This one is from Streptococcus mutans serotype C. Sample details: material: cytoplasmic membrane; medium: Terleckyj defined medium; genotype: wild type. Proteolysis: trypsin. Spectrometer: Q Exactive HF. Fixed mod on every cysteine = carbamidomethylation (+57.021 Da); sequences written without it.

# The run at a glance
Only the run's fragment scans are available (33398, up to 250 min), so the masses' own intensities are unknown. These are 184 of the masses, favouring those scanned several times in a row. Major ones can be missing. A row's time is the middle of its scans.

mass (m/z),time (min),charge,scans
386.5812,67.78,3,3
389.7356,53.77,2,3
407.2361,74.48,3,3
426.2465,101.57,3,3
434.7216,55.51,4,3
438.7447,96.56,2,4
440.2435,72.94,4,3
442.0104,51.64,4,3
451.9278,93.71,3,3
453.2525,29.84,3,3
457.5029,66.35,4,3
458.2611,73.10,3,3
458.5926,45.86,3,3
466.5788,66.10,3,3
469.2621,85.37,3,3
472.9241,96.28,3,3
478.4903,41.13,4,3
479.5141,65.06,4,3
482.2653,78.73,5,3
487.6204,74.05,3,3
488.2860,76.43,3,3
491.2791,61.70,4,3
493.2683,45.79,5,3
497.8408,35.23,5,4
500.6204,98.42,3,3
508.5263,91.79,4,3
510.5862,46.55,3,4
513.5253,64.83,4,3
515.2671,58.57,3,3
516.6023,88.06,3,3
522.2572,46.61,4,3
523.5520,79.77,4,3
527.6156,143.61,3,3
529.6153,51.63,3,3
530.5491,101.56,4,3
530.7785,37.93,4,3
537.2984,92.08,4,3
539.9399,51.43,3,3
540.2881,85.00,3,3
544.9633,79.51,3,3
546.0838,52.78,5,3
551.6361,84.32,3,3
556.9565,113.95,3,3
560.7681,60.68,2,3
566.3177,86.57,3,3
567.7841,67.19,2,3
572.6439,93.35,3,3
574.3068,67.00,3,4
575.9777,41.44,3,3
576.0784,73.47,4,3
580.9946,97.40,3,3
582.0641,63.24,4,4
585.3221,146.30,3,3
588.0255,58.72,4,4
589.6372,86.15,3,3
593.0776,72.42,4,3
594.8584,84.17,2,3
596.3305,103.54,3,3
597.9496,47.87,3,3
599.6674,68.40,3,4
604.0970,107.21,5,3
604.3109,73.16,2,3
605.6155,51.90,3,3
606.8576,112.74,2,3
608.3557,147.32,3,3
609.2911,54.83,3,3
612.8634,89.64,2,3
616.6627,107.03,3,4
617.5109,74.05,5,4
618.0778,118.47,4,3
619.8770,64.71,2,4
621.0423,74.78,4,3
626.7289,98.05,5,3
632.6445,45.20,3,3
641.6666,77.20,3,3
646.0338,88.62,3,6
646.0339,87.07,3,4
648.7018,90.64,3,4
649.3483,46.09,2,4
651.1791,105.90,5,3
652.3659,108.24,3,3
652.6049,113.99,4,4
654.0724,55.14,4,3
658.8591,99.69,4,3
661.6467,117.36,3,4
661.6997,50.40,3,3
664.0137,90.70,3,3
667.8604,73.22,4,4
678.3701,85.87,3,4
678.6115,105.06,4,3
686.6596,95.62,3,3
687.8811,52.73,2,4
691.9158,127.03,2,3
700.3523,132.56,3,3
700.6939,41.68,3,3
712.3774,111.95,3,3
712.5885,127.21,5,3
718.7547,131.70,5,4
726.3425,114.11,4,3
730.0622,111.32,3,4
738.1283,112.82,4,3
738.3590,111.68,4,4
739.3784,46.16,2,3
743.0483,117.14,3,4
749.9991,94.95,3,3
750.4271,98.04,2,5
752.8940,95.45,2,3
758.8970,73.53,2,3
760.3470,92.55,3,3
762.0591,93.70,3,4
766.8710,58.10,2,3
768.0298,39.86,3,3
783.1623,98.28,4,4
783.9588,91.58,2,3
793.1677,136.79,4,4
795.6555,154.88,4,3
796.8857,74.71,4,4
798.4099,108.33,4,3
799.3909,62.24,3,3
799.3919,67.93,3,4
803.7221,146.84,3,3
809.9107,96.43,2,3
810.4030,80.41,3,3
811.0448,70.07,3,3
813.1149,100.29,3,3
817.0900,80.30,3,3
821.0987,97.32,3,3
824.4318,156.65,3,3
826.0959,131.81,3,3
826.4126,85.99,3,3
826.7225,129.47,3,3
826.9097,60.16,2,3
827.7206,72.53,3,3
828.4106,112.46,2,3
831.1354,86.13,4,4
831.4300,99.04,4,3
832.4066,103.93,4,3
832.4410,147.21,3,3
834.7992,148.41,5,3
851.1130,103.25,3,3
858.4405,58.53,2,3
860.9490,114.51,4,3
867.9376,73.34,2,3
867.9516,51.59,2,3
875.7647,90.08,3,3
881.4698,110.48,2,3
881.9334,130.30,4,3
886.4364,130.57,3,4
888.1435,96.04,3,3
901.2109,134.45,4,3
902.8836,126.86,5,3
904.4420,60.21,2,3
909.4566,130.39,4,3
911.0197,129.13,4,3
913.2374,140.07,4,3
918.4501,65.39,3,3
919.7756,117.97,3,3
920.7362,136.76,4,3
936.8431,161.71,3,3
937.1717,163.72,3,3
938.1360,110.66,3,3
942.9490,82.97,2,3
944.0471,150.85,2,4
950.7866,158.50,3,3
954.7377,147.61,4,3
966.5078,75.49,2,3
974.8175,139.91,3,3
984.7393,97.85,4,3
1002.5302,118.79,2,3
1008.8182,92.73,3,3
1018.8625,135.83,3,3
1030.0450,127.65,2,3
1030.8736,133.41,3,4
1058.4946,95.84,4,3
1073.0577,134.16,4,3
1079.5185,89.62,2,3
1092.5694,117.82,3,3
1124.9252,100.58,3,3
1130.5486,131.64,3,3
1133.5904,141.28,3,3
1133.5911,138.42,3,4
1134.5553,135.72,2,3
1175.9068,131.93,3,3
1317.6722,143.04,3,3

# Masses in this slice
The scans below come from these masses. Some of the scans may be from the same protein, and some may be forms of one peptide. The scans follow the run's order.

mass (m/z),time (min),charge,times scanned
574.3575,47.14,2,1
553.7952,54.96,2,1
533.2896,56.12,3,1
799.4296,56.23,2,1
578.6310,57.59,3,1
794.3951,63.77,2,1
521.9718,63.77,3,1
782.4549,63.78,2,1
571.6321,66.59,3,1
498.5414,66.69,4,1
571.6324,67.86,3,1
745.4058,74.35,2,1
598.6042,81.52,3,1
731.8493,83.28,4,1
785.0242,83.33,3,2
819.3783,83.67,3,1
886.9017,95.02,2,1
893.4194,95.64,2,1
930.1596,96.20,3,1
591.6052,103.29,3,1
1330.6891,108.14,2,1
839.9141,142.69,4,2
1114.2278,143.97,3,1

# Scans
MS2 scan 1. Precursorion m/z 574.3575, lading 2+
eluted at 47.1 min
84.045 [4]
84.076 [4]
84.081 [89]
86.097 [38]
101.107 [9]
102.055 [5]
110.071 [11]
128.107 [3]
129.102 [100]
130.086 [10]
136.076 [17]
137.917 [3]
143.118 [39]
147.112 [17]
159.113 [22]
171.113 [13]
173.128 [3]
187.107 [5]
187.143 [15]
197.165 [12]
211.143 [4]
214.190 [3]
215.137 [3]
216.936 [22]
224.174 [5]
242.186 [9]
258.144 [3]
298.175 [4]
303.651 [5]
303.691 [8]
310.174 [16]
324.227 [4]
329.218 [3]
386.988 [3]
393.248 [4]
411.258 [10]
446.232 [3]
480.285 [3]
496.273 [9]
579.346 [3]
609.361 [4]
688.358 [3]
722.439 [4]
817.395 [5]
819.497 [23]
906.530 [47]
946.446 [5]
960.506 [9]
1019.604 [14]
Matches:
1) KLSPLLSVYK [near certain, 99%]
Annotated peaks:
ion	m/z
imm K-NH3	84.081
imm L/I	86.097
a(1)	101.107
y(1)-H2O	129.102
y(1)-NH3	130.086
imm Y	136.076
y(1)	147.112
a(2)	214.190
b(2)-H2O	224.174
b(2)	242.186
int LSP	298.175
y(2)	310.174
int PLL	324.227
b(3)	329.218
b(8)-NH3++	411.258
y(4)	496.273
y(5)	609.361
y(6)	722.439
y(7)	819.497
y(8)	906.530
y(9)	1019.604

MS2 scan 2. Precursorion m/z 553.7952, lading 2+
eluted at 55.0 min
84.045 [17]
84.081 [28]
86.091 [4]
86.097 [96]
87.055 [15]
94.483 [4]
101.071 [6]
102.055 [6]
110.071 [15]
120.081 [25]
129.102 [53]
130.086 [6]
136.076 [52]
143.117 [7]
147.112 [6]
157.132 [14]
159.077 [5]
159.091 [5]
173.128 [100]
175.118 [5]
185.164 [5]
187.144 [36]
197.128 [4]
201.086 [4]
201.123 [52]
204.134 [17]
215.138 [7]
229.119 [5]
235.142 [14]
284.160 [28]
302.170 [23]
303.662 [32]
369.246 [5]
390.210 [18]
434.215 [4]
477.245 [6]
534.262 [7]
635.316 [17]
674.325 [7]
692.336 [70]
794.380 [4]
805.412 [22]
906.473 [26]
Matches:
1) SLTLGTGSWGK [near certain, 99%]
Annotated peaks:
ion	m/z
imm K-NH3	84.081
imm L/I	86.097
y(1)-H2O	129.102
y(1)-NH3	130.086
y(1)	147.112
int GT	159.077
imm W	159.091
a(2)	173.128
int LT-CO	187.144
int LT-H2O	197.128
b(2)	201.123
y(2)	204.134
int LT	215.138
b(3)-H2O	284.160
b(3)	302.170
y(3)	390.210
y(4)	477.245
y(5)	534.262
y(6)	635.316
y(7)-H2O	674.325
y(7)	692.336
y(8)	805.412
y(9)	906.473

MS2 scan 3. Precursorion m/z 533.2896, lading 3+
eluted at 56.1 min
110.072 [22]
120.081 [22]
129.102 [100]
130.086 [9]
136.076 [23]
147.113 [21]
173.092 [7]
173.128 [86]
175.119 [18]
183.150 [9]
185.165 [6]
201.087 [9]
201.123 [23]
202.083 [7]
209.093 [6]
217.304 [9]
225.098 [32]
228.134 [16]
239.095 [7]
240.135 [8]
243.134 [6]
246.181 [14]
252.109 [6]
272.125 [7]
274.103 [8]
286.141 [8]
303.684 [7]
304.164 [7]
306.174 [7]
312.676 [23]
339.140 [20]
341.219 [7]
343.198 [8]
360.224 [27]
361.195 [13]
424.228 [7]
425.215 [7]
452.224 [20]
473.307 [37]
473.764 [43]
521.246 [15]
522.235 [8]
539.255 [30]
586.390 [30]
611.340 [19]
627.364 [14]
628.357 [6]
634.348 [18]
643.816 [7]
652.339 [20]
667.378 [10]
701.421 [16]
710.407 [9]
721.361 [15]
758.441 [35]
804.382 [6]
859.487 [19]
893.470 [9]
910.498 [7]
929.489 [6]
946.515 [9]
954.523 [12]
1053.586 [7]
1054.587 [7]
Matches:
1) SLSHNLSTGDLLNVK [near certain, 99%]
Annotated peaks:
ion	m/z
imm H	110.072
y(1)-H2O	129.102
y(1)-NH3	130.086
y(1)	147.113
a(2)	173.128
b(2)	201.123
int SH	225.098
int NL	228.134
y(2)	246.181
int HN	252.109
int TGD	274.103
int GDL	286.141
int SHN	339.140
int LLN	341.219
y(3)-NH3	343.198
y(3)	360.224
b(4)	425.215
int LSHN	452.224
y(4)	473.307
y(9)++	473.764
b(5)-H2O	521.246
b(5)-NH3	522.235
b(5)	539.255
y(5)	586.390
b(6)	652.339
y(6)	701.421
b(7)-H2O	721.361
y(7)	758.441
y(8)	859.487
y(9)-NH3	929.489
y(9)	946.515

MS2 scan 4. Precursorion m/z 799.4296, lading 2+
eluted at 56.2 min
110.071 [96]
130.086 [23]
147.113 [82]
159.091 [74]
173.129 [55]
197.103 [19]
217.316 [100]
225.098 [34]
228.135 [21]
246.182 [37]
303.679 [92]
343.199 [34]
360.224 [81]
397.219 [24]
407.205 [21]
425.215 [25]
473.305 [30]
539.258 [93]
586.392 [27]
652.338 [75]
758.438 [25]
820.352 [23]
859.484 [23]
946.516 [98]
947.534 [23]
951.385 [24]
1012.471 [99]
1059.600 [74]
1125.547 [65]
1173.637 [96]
The same neutral mass as scan 3, at another charge and at about the same time. The peaks in common include that scan's y(1), y(2), y(3), y(4), y(5), y(7), y(8) and y(9).
Matches:
1) SLSHNLSTGDLLNVK [near certain, 99%]
Annotated peaks:
ion	m/z
imm H	110.071
y(1)-NH3	130.086
y(1)	147.113
a(2)	173.129
int SH-CO	197.103
int SH	225.098
int NL	228.135
y(2)	246.182
y(3)-NH3	343.199
y(3)	360.224
a(4)	397.219
b(4)-H2O	407.205
b(4)	425.215
y(4)	473.305
b(5)	539.258
y(5)	586.392
b(6)	652.338
y(7)	758.438
y(8)	859.484
y(9)	946.516
b(10)	1012.471
y(10)	1059.600
b(11)	1125.547
y(11)	1173.637

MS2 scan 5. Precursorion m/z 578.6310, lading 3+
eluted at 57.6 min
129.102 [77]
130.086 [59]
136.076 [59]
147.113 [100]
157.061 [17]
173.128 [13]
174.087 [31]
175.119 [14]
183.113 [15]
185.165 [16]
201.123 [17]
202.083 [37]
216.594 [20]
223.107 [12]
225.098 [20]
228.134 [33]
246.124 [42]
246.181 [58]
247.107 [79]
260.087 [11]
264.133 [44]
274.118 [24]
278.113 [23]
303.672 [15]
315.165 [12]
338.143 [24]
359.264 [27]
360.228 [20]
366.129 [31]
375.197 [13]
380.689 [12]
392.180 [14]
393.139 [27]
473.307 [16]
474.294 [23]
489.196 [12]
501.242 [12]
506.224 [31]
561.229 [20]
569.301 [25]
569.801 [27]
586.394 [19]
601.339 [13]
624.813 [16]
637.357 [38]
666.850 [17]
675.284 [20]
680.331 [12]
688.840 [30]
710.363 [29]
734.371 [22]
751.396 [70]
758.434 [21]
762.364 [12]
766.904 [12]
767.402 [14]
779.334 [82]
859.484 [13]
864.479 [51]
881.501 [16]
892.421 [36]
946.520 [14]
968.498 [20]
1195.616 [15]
Matches: no peptide assigned

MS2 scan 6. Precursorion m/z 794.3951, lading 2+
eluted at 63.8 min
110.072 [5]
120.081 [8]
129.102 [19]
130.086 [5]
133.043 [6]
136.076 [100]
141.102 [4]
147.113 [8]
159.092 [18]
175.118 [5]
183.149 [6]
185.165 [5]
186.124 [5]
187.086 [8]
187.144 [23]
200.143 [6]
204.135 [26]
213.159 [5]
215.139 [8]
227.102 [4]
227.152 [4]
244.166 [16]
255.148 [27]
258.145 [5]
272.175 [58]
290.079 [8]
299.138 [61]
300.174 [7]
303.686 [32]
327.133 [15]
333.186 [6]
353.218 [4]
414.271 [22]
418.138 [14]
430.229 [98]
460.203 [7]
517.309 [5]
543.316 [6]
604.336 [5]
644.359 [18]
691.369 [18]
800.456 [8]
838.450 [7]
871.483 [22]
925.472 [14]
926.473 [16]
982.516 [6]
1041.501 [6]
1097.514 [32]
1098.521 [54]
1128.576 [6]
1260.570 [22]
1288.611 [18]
Matches:
1) WICEQAGVTLPEGK [near certain, 99%]
Annotated peaks:
ion	m/z
y(1)-H2O	129.102
y(1)-NH3	130.086
imm C(cam)	133.043
y(1)	147.113
imm W	159.092
y(2)-H2O	186.124
y(2)	204.135
int GVT	258.145
a(2)	272.175
b(2)	300.174
int CEQ	418.138
y(4)	430.229
b(3)	460.203
y(5)	543.316
y(6)	644.359
y(8)	800.456
y(9)	871.483
y(10)-NH3	982.516
y(11)	1128.576
y(12)	1288.611

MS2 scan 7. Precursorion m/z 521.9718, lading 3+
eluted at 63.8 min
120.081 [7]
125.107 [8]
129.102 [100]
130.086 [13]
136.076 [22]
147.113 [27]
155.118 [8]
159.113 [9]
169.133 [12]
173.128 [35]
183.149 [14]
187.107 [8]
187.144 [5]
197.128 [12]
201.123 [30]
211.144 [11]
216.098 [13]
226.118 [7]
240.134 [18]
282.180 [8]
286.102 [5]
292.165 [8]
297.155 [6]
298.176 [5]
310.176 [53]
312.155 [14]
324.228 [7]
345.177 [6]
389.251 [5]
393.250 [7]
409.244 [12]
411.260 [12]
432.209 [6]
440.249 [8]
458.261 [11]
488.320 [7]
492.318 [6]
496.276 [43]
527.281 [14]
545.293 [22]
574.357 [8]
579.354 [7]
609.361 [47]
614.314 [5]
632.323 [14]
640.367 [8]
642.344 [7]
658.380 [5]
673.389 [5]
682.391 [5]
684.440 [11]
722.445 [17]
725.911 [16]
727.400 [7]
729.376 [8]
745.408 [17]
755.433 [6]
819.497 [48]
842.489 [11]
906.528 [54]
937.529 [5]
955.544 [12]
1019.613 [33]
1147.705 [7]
Against scan 1, this peptide measures about 416.19 Da heavier. The peaks in common include scan 1's y(1), y(2), y(4), y(5), y(6), y(7), y(8) and y(9). Shifted by that mass: that scan's b(2) to 658.380 (b(6) here), b(3) to 745.408 (b(7) here).
Matches:
1) LSSEKLSPLLSVYK [near certain, 99%]
Annotated peaks:
ion	m/z
y(1)-H2O	129.102
y(1)-NH3	130.086
imm Y	136.076
y(1)	147.113
int SV-CO	159.113
a(2)	173.128
int PL-CO	183.149
int SV	187.107
b(2)	201.123
int PL	211.144
y(2)-H2O	292.165
int LSP	298.176
y(2)	310.176
int PLL	324.228
int SEK	345.177
y(3)	409.244
int LSPL	411.260
int SSEK	432.209
int SEKL	458.261
y(4)	496.276
b(5)-H2O	527.281
b(5)	545.293
y(10)++	574.357
y(5)	609.361
b(6)-H2O	640.367
b(6)	658.380
y(12)-H2O++	673.389
y(12)++	682.391
y(6)	722.445
y(13)++	725.911
b(7)-H2O	727.400
b(7)	745.408
y(7)	819.497
y(8)	906.528
b(9)-H2O	937.529
b(9)	955.544
y(9)	1019.613
y(10)	1147.705

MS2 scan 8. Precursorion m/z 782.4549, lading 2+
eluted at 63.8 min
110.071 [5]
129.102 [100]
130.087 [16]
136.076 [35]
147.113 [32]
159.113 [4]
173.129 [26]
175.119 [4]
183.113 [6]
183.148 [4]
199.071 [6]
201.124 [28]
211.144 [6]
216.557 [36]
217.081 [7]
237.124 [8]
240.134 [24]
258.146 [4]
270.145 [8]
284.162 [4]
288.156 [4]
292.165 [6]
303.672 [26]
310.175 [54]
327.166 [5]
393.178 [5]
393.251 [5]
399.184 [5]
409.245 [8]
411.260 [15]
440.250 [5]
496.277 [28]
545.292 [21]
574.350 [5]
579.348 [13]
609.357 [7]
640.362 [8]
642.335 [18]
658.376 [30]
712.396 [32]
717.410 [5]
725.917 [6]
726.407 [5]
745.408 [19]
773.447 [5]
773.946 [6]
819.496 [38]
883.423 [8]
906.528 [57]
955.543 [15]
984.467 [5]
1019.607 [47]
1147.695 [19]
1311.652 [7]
Same neutral mass as scan 7, at another charge and at about the same time. Shared peaks include scan 7's y(4), y(5), y(7), y(8), y(9), y(10), y(10)++ and y(13)++.
Matches:
1) LSSEKLSPLLSVYK [near certain, 99%]
Annotated peaks:
ion	m/z
y(1)-H2O	129.102
y(1)-NH3	130.087
imm Y	136.076
y(1)	147.113
a(2)	173.129
b(2)-H2O	183.113
int PL-CO	183.148
int SE-H2O	199.071
b(2)	201.124
int PL	211.144
int SE	217.081
int EK-H2O	240.134
int EK	258.146
b(3)-H2O	270.145
b(3)	288.156
y(2)-H2O	292.165
y(2)	310.175
b(4)-H2O	399.184
y(3)	409.245
int LSPL	411.260
y(4)	496.277
b(5)	545.292
y(10)++	574.350
y(5)	609.357
b(6)-H2O	640.362
b(6)	658.376
y(13)-NH3++	717.410
y(13)++	725.917
b(7)	745.408
p-H2O++	773.447
p-NH3++	773.946
y(7)	819.496
y(8)	906.528
b(9)	955.543
y(9)	1019.607
y(10)	1147.695

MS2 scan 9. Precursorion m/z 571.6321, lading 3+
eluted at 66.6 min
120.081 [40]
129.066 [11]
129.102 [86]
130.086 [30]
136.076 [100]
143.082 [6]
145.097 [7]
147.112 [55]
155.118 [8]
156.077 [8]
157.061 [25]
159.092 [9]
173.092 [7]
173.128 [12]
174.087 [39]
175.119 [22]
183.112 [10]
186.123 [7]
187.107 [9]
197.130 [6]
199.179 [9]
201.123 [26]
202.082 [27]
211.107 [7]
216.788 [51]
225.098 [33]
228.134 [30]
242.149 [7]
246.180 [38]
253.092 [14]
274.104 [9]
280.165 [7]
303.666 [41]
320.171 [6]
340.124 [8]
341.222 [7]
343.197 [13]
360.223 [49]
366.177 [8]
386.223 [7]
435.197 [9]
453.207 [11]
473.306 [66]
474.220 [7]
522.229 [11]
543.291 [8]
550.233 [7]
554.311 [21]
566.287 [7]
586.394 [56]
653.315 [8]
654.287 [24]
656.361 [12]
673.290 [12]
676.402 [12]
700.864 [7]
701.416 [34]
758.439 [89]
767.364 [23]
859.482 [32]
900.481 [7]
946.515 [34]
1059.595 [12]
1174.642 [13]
Compared with scan 3, the neutral mass is about 115.03 Da heavier. Shared peaks include scan 3's y(2), y(3), y(4), y(5), y(6), y(7), y(8) and y(9). Moved by the same mass: that scan's b(5) to 654.287 (b(6) here), b(6) to 767.364 (b(7) here).
Matches:
1) NSLSHN(deam)LSTGDLLNVK [very likely, 90%]
Annotated peaks:
ion	m/z
y(1)-H2O	129.102
y(1)-NH3	130.086
y(1)	147.112
int SL-CO	173.128
a(2)	174.087
int SL-H2O	183.112
int SL	201.123
b(2)	202.082
int SH	225.098
int LN	228.134
y(2)	246.180
int HN(deam)	253.092
int TGD	274.104
int SHN(deam)	340.124
y(3)-NH3	343.197
y(3)	360.223
int HN(deam)L	366.177
int LSHN(deam)	453.207
y(4)	473.306
b(5)-NH3	522.229
y(5)	586.394
b(6)	654.287
y(6)	701.416
y(7)	758.439
b(7)	767.364
y(8)	859.482
y(9)	946.515
y(10)	1059.595
y(11)	1174.642

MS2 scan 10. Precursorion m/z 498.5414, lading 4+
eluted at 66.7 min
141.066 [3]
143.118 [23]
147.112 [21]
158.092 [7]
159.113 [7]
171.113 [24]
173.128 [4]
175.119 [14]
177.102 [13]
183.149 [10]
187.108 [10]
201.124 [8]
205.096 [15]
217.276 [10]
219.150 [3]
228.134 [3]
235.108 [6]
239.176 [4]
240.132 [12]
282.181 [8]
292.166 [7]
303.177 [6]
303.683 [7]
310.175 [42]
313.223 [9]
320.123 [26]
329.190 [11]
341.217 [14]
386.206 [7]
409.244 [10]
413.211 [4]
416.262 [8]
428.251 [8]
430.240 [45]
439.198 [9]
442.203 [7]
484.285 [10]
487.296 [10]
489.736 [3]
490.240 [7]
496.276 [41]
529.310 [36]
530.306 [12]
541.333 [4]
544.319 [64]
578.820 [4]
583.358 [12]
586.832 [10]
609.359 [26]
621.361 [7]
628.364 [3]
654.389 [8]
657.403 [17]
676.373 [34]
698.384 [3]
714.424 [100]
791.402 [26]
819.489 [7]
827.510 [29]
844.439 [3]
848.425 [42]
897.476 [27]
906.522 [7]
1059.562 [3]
Against scan 8, this peptide measures about 427.24 Da heavier. Recurring here: scan 8's y(1), y(2), y(3), y(4), y(5), y(7) and y(8). Shifted by that mass: scan 8's b(2) to 628.364 (b(6) here).
Matches:
1) IGEKLSSEKLSPLLSVYK [near certain, 99%]
Annotated peaks:
ion	m/z
a(2)	143.118
y(1)	147.112
b(2)	171.113
y(2)-H2O	292.166
y(2)	310.175
y(3)	409.244
b(4)	428.251
y(4)	496.276
b(5)	541.333
b(11)++	586.832
y(5)	609.359
b(6)	628.364
y(7)	819.489
b(8)	844.439
y(8)	906.522

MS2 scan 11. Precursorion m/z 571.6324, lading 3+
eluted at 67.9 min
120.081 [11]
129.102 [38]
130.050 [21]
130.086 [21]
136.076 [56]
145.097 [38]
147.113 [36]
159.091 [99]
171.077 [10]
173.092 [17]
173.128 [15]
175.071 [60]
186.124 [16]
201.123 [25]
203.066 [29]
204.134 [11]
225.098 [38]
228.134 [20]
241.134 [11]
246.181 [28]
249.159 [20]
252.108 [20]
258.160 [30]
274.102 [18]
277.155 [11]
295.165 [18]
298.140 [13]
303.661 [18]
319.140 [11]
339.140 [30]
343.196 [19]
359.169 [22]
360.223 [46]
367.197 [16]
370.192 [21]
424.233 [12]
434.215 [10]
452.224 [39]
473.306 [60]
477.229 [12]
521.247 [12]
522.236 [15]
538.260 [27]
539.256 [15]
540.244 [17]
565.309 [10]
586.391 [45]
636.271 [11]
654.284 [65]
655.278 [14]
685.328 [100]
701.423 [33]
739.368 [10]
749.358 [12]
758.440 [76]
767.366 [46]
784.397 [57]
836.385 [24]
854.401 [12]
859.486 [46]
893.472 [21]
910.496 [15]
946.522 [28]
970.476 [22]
The same precursor as scan 9. A modification may sit on another residue here, which would move the fragments between the two sites. Shared peaks include scan 9's y(2), y(3), y(4), y(5), y(6), y(7), y(8) and y(9).
Matches:
1) N(deam)SLSHNLSTGDLLNVK [near certain, 98%]
Annotated peaks:
ion	m/z
y(1)-H2O	129.102
y(1)-NH3	130.086
y(1)	147.113
int SL-CO	173.128
a(2)	175.071
int SL	201.123
b(2)	203.066
int SH	225.098
int NL	228.134
y(2)	246.181
int HN	252.108
int TGD	274.102
b(3)-H2O	298.140
int SHN	339.140
y(3)-NH3	343.196
y(3)	360.223
int LSHN	452.224
y(4)	473.306
b(5)-H2O	522.236
b(5)	540.244
y(5)	586.391
b(6)-H2O	636.271
b(6)	654.284
y(6)	701.423
a(7)	739.368
b(7)-H2O	749.358
y(7)	758.440
b(7)	767.366
b(8)-H2O	836.385
b(8)	854.401
y(8)	859.486
y(9)	946.522

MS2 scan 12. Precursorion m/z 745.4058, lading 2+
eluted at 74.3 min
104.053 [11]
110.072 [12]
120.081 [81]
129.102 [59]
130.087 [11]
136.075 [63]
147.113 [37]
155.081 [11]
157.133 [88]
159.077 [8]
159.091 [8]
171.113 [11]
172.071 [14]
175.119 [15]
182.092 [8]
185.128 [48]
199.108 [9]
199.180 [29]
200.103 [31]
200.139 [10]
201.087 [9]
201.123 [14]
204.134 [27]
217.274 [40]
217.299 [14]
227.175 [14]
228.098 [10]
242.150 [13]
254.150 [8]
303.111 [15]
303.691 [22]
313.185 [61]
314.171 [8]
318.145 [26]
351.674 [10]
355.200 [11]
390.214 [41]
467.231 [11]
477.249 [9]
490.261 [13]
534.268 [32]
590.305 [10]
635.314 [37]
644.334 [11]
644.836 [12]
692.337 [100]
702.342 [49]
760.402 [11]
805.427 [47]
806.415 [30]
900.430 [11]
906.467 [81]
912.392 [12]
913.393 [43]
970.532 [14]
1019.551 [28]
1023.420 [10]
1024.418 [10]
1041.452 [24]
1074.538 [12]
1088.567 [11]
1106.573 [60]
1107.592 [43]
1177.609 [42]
Compared with scan 2, the neutral mass is about 383.22 Da heavier. Recurring here: scan 2's y(2), y(3), y(4), y(5), y(6), y(7), y(8) and y(9).
Matches:
1) ALQASLTLGTGSWGK [near certain, 99%]
Annotated peaks:
ion	m/z
y(1)-H2O	129.102
y(1)-NH3	130.087
y(1)	147.113
a(2)	157.133
int AS	159.077
imm W	159.091
int LG	171.113
b(2)	185.128
int QA	200.103
int SL	201.123
y(2)	204.134
int LQ	242.150
b(3)	313.185
y(3)	390.214
y(4)	477.249
y(5)	534.268
y(6)	635.314
y(13)-H2O++	644.334
y(13)-NH3++	644.836
y(7)	692.337
y(8)	805.427
y(9)	906.467
y(10)	1019.551
y(11)-H2O	1088.567
y(11)	1106.573
y(12)	1177.609

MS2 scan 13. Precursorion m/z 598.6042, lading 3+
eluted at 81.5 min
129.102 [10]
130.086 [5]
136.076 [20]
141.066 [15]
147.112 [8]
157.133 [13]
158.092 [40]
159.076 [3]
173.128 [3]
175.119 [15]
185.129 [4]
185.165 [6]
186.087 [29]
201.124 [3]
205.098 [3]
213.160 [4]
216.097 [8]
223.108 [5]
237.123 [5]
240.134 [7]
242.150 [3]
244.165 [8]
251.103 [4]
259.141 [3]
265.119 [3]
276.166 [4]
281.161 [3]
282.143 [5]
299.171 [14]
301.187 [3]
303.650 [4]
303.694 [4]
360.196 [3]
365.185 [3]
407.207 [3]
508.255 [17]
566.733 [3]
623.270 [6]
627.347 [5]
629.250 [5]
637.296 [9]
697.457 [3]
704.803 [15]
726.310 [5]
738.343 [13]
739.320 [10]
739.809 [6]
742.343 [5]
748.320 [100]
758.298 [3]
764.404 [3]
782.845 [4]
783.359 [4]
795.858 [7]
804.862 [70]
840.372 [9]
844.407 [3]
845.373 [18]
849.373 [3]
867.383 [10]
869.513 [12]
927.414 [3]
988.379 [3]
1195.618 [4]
Matches:
1) NAISYLQDETETMTR with a sodium ion in place of a proton (+21.982 Da) (unlocalised) [very likely, 90%]
Annotated peaks:
ion	m/z
imm Y	136.076
int AI-CO	157.133
a(2)	158.092
int IS-CO	173.128
y(1)	175.119
int AI	185.129
b(2)	186.087
int IS	201.124
int SY-CO	223.108
int LQ	242.150
int SY	251.103
y(2)-NH3	259.141
y(2)	276.166
b(3)-H2O	281.161
b(3)-NH3	282.143
b(3)	299.171
y(3)	407.207
y(4)	508.255
y(9)++	566.733
y(10)++	623.270
y(5)	637.296
y(11)++	704.803
y(6)	738.343
y(12)-H2O++	739.320
y(12)-NH3++	739.809
y(12)++	748.320
y(13)-H2O++	795.858
y(13)++	804.862
y(14)++	840.372
y(7)-H2O	849.373
y(7)	867.383
b(8)	927.414

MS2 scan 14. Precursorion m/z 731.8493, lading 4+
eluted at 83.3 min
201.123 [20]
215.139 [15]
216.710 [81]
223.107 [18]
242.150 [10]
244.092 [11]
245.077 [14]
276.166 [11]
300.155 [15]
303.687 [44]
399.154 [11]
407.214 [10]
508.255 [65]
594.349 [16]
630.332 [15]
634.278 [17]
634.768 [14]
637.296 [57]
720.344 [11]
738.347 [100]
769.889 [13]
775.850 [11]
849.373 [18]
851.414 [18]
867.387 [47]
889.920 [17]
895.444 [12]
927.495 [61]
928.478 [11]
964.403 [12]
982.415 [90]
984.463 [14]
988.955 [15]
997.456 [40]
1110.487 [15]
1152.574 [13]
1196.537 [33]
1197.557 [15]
Compared with scan 13, the neutral mass is about 1130.58 Da heavier. Shared peaks include scan 13's y(2), y(3), y(4), y(5), y(6) and y(7).
Matches:
1) LPEKTYYEKN(deam)AISYLQDETETMTR [very likely, 90%]
Annotated peaks:
ion	m/z
int IS	201.123
int LQ	242.150
int QD	244.092
int DE	245.077
y(2)	276.166
int N(deam)AI	300.155
y(3)	407.214
y(4)	508.255
y(5)	637.296
y(6)-H2O	720.344
y(6)	738.347
b(13)++	769.889
y(7)-H2O	849.373
b(14)++	851.414
y(7)	867.387
b(7)	895.444
y(8)-H2O	964.403
y(8)	982.415
y(9)	1110.487

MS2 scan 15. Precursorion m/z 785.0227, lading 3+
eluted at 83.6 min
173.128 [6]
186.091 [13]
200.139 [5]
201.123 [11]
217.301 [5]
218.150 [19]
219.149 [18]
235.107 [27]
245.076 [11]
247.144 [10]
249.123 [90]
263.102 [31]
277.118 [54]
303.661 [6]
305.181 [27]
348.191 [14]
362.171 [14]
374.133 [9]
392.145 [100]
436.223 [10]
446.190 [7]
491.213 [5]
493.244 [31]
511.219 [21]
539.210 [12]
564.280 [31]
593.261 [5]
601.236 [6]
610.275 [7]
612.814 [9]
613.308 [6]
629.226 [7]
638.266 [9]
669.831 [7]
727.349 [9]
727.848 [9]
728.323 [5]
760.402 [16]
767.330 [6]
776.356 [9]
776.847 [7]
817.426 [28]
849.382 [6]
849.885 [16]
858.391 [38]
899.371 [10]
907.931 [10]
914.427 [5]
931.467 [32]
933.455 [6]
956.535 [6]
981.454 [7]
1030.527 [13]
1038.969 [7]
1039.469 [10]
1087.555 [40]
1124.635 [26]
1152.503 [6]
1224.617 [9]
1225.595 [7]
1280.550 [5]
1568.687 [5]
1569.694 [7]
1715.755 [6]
Matches:
1) FEDFVFN(deam)DNHGVNGPVAGMSAK [very likely, 95%]
Annotated peaks:
ion	m/z
y(2)-H2O	200.139
y(2)-NH3	201.123
y(2)	218.150
int FV-CO	219.149
int DF-CO	235.107
int ED	245.076
int FV	247.144
a(2)	249.123
int DF	263.102
b(2)	277.118
y(3)	305.181
int DFV	362.171
b(3)-H2O	374.133
b(3)	392.145
y(4)	436.223
int EDFV	491.213
y(5)	493.244
a(4)	511.219
b(4)	539.210
y(6)	564.280
y(13)++	612.814
y(14)++	669.831
y(15)++	727.349
y(15)++ 13C	727.848
y(8)	760.402
b(6)-H2O	767.330
y(16)-NH3++	776.356
y(9)	817.426
y(17)-H2O++	849.382
y(17)-NH3++	849.885
y(17)++	858.391
y(18)++	907.931
y(10)-NH3	914.427
y(10)	931.467
y(19)++	981.454
y(11)	1030.527
y(20)++	1038.969
y(20)++ 13C	1039.469
y(12)	1087.555
y(13)	1224.617
y(16)	1568.687
y(16) 13C	1569.694
y(17)	1715.755

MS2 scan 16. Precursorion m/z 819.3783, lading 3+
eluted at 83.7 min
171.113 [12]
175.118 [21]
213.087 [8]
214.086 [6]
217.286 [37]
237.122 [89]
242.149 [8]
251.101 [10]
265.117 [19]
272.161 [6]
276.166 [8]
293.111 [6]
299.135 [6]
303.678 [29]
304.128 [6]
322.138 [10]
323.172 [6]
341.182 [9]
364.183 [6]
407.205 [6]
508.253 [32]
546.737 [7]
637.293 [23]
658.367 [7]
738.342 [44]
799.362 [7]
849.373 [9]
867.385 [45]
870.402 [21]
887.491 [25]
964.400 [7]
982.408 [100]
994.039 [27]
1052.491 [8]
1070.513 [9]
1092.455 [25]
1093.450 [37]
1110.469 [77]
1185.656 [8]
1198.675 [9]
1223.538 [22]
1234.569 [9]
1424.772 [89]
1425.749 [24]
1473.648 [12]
Relative to scan 14, the neutral mass is about 468.26 Da lighter. The peaks in common include that scan's y(2), y(3), y(4), y(5), y(6), y(7), y(8) and y(9).
Matches:
1) TYYEKNAISYLQDETETMTR [near certain, 99%]
Annotated peaks:
ion	m/z
y(1)	175.118
a(2)	237.122
int LQ	242.149
int SY	251.101
b(2)	265.117
int AIS	272.161
y(2)	276.166
int YE	293.111
int ISY	364.183
y(3)	407.205
y(4)	508.253
y(9)-H2O++	546.737
y(5)	637.293
y(6)	738.342
b(6)	799.362
y(7)-H2O	849.373
y(7)	867.385
b(7)	870.402
y(8)-H2O	964.400
y(8)	982.408
b(9)	1070.513
y(9)-H2O	1092.455
y(9)-NH3	1093.450
y(9)	1110.469
y(12)	1473.648

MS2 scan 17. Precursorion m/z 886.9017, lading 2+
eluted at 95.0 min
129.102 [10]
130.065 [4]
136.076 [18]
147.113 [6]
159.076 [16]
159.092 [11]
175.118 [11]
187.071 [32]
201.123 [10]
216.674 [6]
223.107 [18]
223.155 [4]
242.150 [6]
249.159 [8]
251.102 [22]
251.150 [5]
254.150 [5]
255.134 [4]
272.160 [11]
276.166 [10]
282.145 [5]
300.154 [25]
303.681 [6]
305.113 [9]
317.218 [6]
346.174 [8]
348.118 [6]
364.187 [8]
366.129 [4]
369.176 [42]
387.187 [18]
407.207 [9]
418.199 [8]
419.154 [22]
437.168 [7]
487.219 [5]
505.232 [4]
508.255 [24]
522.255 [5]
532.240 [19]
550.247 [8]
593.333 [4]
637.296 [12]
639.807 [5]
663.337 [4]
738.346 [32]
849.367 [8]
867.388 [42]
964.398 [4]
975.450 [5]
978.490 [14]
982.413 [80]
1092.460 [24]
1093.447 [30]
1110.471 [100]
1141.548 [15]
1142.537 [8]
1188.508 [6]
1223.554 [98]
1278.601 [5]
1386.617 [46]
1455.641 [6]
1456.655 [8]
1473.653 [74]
Against scan 14, the neutral mass is about 1151.58 Da lighter. Recurring here: that scan's y(2), y(3), y(4), y(5), y(6), y(7), y(8) and y(9).
Matches:
1) N(deam)AISYLQDETETMTR [near certain, 98%]
Annotated peaks:
ion	m/z
imm Y	136.076
a(2)	159.076
y(1)	175.118
b(2)	187.071
int IS	201.123
int SY-CO	223.107
int LQ	242.150
int SY	251.102
a(3)	272.160
y(2)	276.166
b(3)-H2O	282.145
b(3)	300.154
int ISY-H2O	346.174
int ISY	364.187
b(4)-H2O	369.176
b(4)	387.187
y(3)	407.207
y(4)	508.255
a(5)	522.255
b(5)-H2O	532.240
b(5)	550.247
y(5)	637.296
b(6)	663.337
y(6)	738.346
y(7)	867.388
y(8)-H2O	964.398
y(8)	982.413
y(9)-H2O	1092.460
y(9)-NH3	1093.447
y(9)	1110.471
y(10)	1223.554
y(11)	1386.617
y(12)-H2O	1455.641
y(12)-H2O 13C	1456.655
y(12)	1473.653

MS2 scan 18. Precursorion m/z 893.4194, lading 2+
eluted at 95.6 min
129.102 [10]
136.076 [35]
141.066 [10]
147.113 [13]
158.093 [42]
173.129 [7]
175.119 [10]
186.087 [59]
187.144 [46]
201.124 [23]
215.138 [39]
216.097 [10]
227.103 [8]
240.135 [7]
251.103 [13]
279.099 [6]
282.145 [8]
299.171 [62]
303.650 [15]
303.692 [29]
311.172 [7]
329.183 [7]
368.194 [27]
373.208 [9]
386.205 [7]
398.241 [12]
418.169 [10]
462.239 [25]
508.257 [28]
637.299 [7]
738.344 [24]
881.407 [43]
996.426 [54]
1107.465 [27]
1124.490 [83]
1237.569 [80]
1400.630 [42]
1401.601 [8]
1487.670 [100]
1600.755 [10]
Compared with scan 13, the neutral mass is about 7.97 Da lighter. Shared peaks include scan 13's b(2), b(3), y(1), y(4), y(5) and y(6).
Matches:
1) NAISYLQDE(me)TETMTR [very likely, 90%]
Annotated peaks:
ion	m/z
imm Y	136.076
a(2)	158.093
int IS-CO	173.129
y(1)	175.119
b(2)	186.087
int IS	201.124
int SY	251.103
b(3)-NH3	282.145
b(3)	299.171
b(4)-H2O	368.194
b(4)	386.205
y(4)	508.257
y(5)	637.299
y(6)	738.344
y(7)	881.407
y(8)	996.426
y(9)-NH3	1107.465
y(9)	1124.490
y(10)	1237.569
y(11)	1400.630
y(12)	1487.670
y(13)	1600.755

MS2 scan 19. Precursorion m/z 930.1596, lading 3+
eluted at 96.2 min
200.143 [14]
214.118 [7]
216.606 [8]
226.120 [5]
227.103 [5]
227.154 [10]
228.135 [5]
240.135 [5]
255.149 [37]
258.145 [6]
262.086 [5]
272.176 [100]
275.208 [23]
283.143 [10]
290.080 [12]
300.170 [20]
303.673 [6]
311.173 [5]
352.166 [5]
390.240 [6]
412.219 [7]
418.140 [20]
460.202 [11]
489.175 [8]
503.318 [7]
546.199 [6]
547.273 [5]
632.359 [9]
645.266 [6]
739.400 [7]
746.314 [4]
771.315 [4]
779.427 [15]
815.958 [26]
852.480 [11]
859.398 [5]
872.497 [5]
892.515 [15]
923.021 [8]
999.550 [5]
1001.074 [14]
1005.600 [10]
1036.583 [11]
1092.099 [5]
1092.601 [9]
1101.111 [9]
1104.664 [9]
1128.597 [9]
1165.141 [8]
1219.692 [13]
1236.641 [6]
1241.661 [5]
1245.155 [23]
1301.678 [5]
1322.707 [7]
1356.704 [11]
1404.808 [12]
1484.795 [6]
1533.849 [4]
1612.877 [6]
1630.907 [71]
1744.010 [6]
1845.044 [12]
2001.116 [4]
Compared with scan 6, this peptide measures about 1200.68 Da heavier. Shared peaks include scan 6's b(2) and b(3). Moved by the same mass: that scan's y(2) to 1404.808 (y(12) here), y(4) to 1630.907 (y(14) here), y(5) to 1744.010 (y(15) here), y(6) to 1845.044 (y(16) here), y(8) to 2001.116 (y(18) here).
Matches:
1) WICEQAGVTLPEGKDVLLFELDKK [near certain, 99%]
Annotated peaks:
ion	m/z
int PE	227.103
int AGV	228.135
int GVT-H2O	240.135
int GVT	258.145
int CE-CO	262.086
a(2)	272.176
y(2)	275.208
int CE	290.080
b(2)	300.170
y(3)	390.240
int PEGK	412.219
int CEQ	418.140
b(3)	460.202
int CEQA	489.175
y(4)	503.318
y(5)	632.359
b(6)-NH3	771.315
y(6)	779.427
y(14)++	815.958
y(15)++	872.497
y(7)	892.515
y(16)++	923.021
y(18)++	1001.074
y(8)	1005.600
y(19)++	1036.583
y(20)-NH3++	1092.099
y(20)-NH3++ 13C	1092.601
y(9)	1104.664
y(21)++	1165.141
y(10)	1219.692
y(22)-NH3++	1236.641
y(22)++	1245.155
y(23)++	1301.678
y(12)	1404.808
y(13)	1533.849
y(14)-H2O	1612.877
y(14)	1630.907
y(15)	1744.010
y(16)	1845.044
y(18)	2001.116

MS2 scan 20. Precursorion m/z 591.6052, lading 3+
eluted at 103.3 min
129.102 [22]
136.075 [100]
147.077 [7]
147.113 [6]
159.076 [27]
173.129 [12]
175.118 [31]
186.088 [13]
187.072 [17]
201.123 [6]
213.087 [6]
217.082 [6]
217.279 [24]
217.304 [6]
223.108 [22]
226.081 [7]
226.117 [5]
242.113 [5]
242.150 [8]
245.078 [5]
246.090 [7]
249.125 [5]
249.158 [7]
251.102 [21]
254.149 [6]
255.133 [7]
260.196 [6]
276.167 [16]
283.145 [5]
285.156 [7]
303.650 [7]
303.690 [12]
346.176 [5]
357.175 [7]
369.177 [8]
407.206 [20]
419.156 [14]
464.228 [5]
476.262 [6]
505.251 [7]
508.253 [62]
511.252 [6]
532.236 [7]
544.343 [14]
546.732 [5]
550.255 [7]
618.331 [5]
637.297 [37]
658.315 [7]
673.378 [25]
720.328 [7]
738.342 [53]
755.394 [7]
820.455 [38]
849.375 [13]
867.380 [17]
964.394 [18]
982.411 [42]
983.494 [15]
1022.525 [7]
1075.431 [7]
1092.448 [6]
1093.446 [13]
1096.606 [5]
The same neutral mass as scan 17, in a different charge state, but 8 min later. The peaks in common include scan 17's y(1), y(2), y(3), y(4), y(5), y(6), y(7) and y(8).
Matches:
1) N(deam)AISYLQDETETMTR [very likely, 95%]
Annotated peaks:
ion	m/z
imm Y	136.075
a(2)	159.076
int IS-CO	173.129
y(1)	175.118
b(2)	187.072
int IS	201.123
int DE-CO	217.082
int SY-CO	223.108
int LQ	242.150
int DE	245.078
int SY	251.102
y(2)	276.167
int LQD	357.175
b(4)-H2O	369.177
y(3)	407.206
y(4)	508.253
b(5)-H2O	532.236
y(9)-H2O++	546.732
b(5)	550.255
y(5)	637.297
y(6)-H2O	720.328
y(6)	738.342
y(7)-H2O	849.375
y(7)	867.380
y(8)-H2O	964.394
y(8)	982.411
y(9)-H2O	1092.448
y(9)-NH3	1093.446

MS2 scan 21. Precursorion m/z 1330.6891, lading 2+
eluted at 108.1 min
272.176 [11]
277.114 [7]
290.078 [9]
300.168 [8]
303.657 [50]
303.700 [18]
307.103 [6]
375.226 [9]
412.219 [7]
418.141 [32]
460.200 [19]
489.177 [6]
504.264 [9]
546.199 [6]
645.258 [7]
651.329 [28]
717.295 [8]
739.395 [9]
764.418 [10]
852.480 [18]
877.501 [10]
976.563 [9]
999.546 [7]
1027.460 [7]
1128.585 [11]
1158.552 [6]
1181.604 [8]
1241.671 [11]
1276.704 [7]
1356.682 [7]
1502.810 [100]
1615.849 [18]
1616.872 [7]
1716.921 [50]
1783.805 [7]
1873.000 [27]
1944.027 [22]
Against scan 19, the neutral mass is about 128.09 Da lighter. Recurring here: that scan's b(2) and b(3). Moved by the same mass: scan 19's y(4) to 375.226 (y(3) here), y(5) to 504.264 (y(4) here), y(6) to 651.329 (y(5) here), y(7) to 764.418 (y(6) here), y(8) to 877.501 (y(7) here).
Matches:
1) WICEQAGVTLPEGKDVLLFELDK [near certain, 99%]
Annotated peaks:
ion	m/z
a(2)	272.176
int FE	277.114
int CE	290.078
b(2)	300.168
y(3)	375.226
int PEGK	412.219
b(3)	460.200
y(4)	504.264
y(5)	651.329
b(5)	717.295
y(6)	764.418
y(7)	877.501
y(8)	976.563
b(9)-H2O	1027.460
b(10)	1158.552
y(11)	1276.704
y(13)	1502.810
y(14)	1615.849
y(15)	1716.921
y(17)	1873.000
y(18)	1944.027

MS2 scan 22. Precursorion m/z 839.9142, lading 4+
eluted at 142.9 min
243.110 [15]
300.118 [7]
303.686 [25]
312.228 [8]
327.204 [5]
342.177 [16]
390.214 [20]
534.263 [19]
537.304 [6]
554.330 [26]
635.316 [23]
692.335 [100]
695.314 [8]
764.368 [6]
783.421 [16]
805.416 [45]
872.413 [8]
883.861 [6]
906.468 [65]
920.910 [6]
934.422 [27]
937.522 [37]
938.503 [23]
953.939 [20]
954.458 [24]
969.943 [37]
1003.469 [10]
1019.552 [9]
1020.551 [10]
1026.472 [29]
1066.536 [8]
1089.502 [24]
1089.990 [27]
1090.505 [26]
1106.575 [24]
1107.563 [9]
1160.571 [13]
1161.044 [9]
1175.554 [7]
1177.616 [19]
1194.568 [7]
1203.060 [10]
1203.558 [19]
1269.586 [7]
Against scan 12, the neutral mass is about 1866.83 Da heavier. Shared peaks include scan 12's y(5), y(6), y(7), y(8), y(9), y(10), y(11) and y(12).
Matches:
1) VLVNQPDSVGGIGDVYTDALQASLTLGTGSWGK with a calcium ion in place of two protons (+37.947 Da) (unlocalised) [very likely, 90%]
Annotated peaks:
ion	m/z
int NQ	243.110
int PDS	300.118
b(3)	312.228
int LVN	327.204
int VNQ	342.177
y(3)	390.214
y(5)	534.263
b(5)-NH3	537.304
b(5)	554.330
y(6)	635.316
y(7)	692.335
y(8)	805.416
y(17)++	872.413
y(9)	906.468
y(18)++	953.939
y(19)++	1003.469
y(10)	1019.552
y(10) 13C	1020.551
b(11)	1066.536
y(21)++	1089.502
y(11)	1106.575
y(12)	1177.616
y(24)-NH3++	1194.568
y(24)++	1203.060
y(24)++ 13C	1203.558

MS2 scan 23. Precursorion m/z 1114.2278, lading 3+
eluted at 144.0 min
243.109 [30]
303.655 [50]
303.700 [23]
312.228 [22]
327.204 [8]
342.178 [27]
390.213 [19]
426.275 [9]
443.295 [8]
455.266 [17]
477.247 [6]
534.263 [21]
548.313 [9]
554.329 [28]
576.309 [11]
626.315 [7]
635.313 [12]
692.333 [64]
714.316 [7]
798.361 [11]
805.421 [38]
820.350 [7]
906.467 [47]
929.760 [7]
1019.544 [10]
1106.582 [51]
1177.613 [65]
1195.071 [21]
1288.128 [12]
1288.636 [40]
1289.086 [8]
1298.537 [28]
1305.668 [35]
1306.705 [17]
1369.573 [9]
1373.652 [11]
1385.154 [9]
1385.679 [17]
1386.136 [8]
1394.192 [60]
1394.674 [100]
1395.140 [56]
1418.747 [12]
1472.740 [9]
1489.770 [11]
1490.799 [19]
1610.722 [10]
Compared with scan 22, this peptide measures about 15.97 Da lighter. Recurring here: scan 22's y(5), y(6), y(7), y(8), y(9), y(10), y(11) and y(12). Shifted by that mass, divided by the ion's charge: that scan's y(24)++ to 1195.071.
Matches:
1) VLVNQPDSVGGIGDVYTDALQASLTLGTGSWGK with a sodium ion in place of a proton (+21.982 Da) (unlocalised) [very likely, 90%]
Annotated peaks:
ion	m/z
int NQ	243.109
b(3)	312.228
int LVN	327.204
int VNQ	342.178
y(3)	390.213
b(4)	426.275
y(4)	477.247
y(5)	534.263
b(5)	554.329
y(6)	635.313
y(7)	692.333
y(8)	805.421
y(9)	906.467
y(10)	1019.544
y(11)	1106.582
y(12)	1177.613
y(24)++	1195.071
y(26)++	1288.128
y(13)-NH3	1288.636
y(13)	1305.668
b(14)	1373.652
y(28)-H2O++	1385.154
y(28)-NH3++	1385.679
y(28)++	1394.192
y(14)	1418.747
b(15)	1472.740

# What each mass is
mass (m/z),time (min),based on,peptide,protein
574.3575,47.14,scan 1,KLSPLLSVYK,adhE
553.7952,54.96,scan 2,SLTLGTGSWGK,adhE
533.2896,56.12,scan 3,SLSHNLSTGDLLNVK,adhE
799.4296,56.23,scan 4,SLSHNLSTGDLLNVK,adhE
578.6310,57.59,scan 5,unknown,-
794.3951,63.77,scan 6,WICEQAGVTLPEGK,adhE
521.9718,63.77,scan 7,LSSEKLSPLLSVYK,adhE
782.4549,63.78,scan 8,LSSEKLSPLLSVYK,adhE
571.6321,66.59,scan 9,NSLSHN(deam)LSTGDLLNVK,adhE
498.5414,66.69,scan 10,IGEKLSSEKLSPLLSVYK,adhE
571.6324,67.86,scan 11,N(deam)SLSHNLSTGDLLNVK,adhE
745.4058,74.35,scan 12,ALQASLTLGTGSWGK,adhE
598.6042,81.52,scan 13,NAISYLQDETETMTR with a sodium ion in place of a proton (+21.982 Da); the site is not settled,adhE
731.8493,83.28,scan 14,LPEKTYYEKN(deam)AISYLQDETETMTR,adhE
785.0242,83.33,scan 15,FEDFVFN(deam)DNHGVNGPVAGMSAK,adhE
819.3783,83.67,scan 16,TYYEKNAISYLQDETETMTR,adhE
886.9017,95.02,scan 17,N(deam)AISYLQDETETMTR,adhE
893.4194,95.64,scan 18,NAISYLQDE(me)TETMTR,adhE
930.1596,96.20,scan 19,WICEQAGVTLPEGKDVLLFELDKK,adhE
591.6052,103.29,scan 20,N(deam)AISYLQDETETMTR,adhE
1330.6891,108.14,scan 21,WICEQAGVTLPEGKDVLLFELDK,adhE
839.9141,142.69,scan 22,VLVNQPDSVGGIGDVYTDALQASLTLGTGSWGK + a calcium ion in place of two protons (+37.947 Da) (site open),adhE
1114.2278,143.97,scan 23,VLVNQPDSVGGIGDVYTDALQASLTLGTGSWGK with a sodium ion in place of a proton (+21.982 Da) (unlocalised),adhE

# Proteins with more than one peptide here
- Scans 1, 2, 3, 4, 6, 7, 8, 9, 10, 11, 12, 13, 14, 15, 16, 17, 18, 19, 20, 21, 22 and 23: 15 peptides of Aldehyde-alcohol dehydrogenase (adhE, A0AAX1K2M4). These scans cover residues 293-338, 340-357, 405-453 and 467-490 of its 889 residues.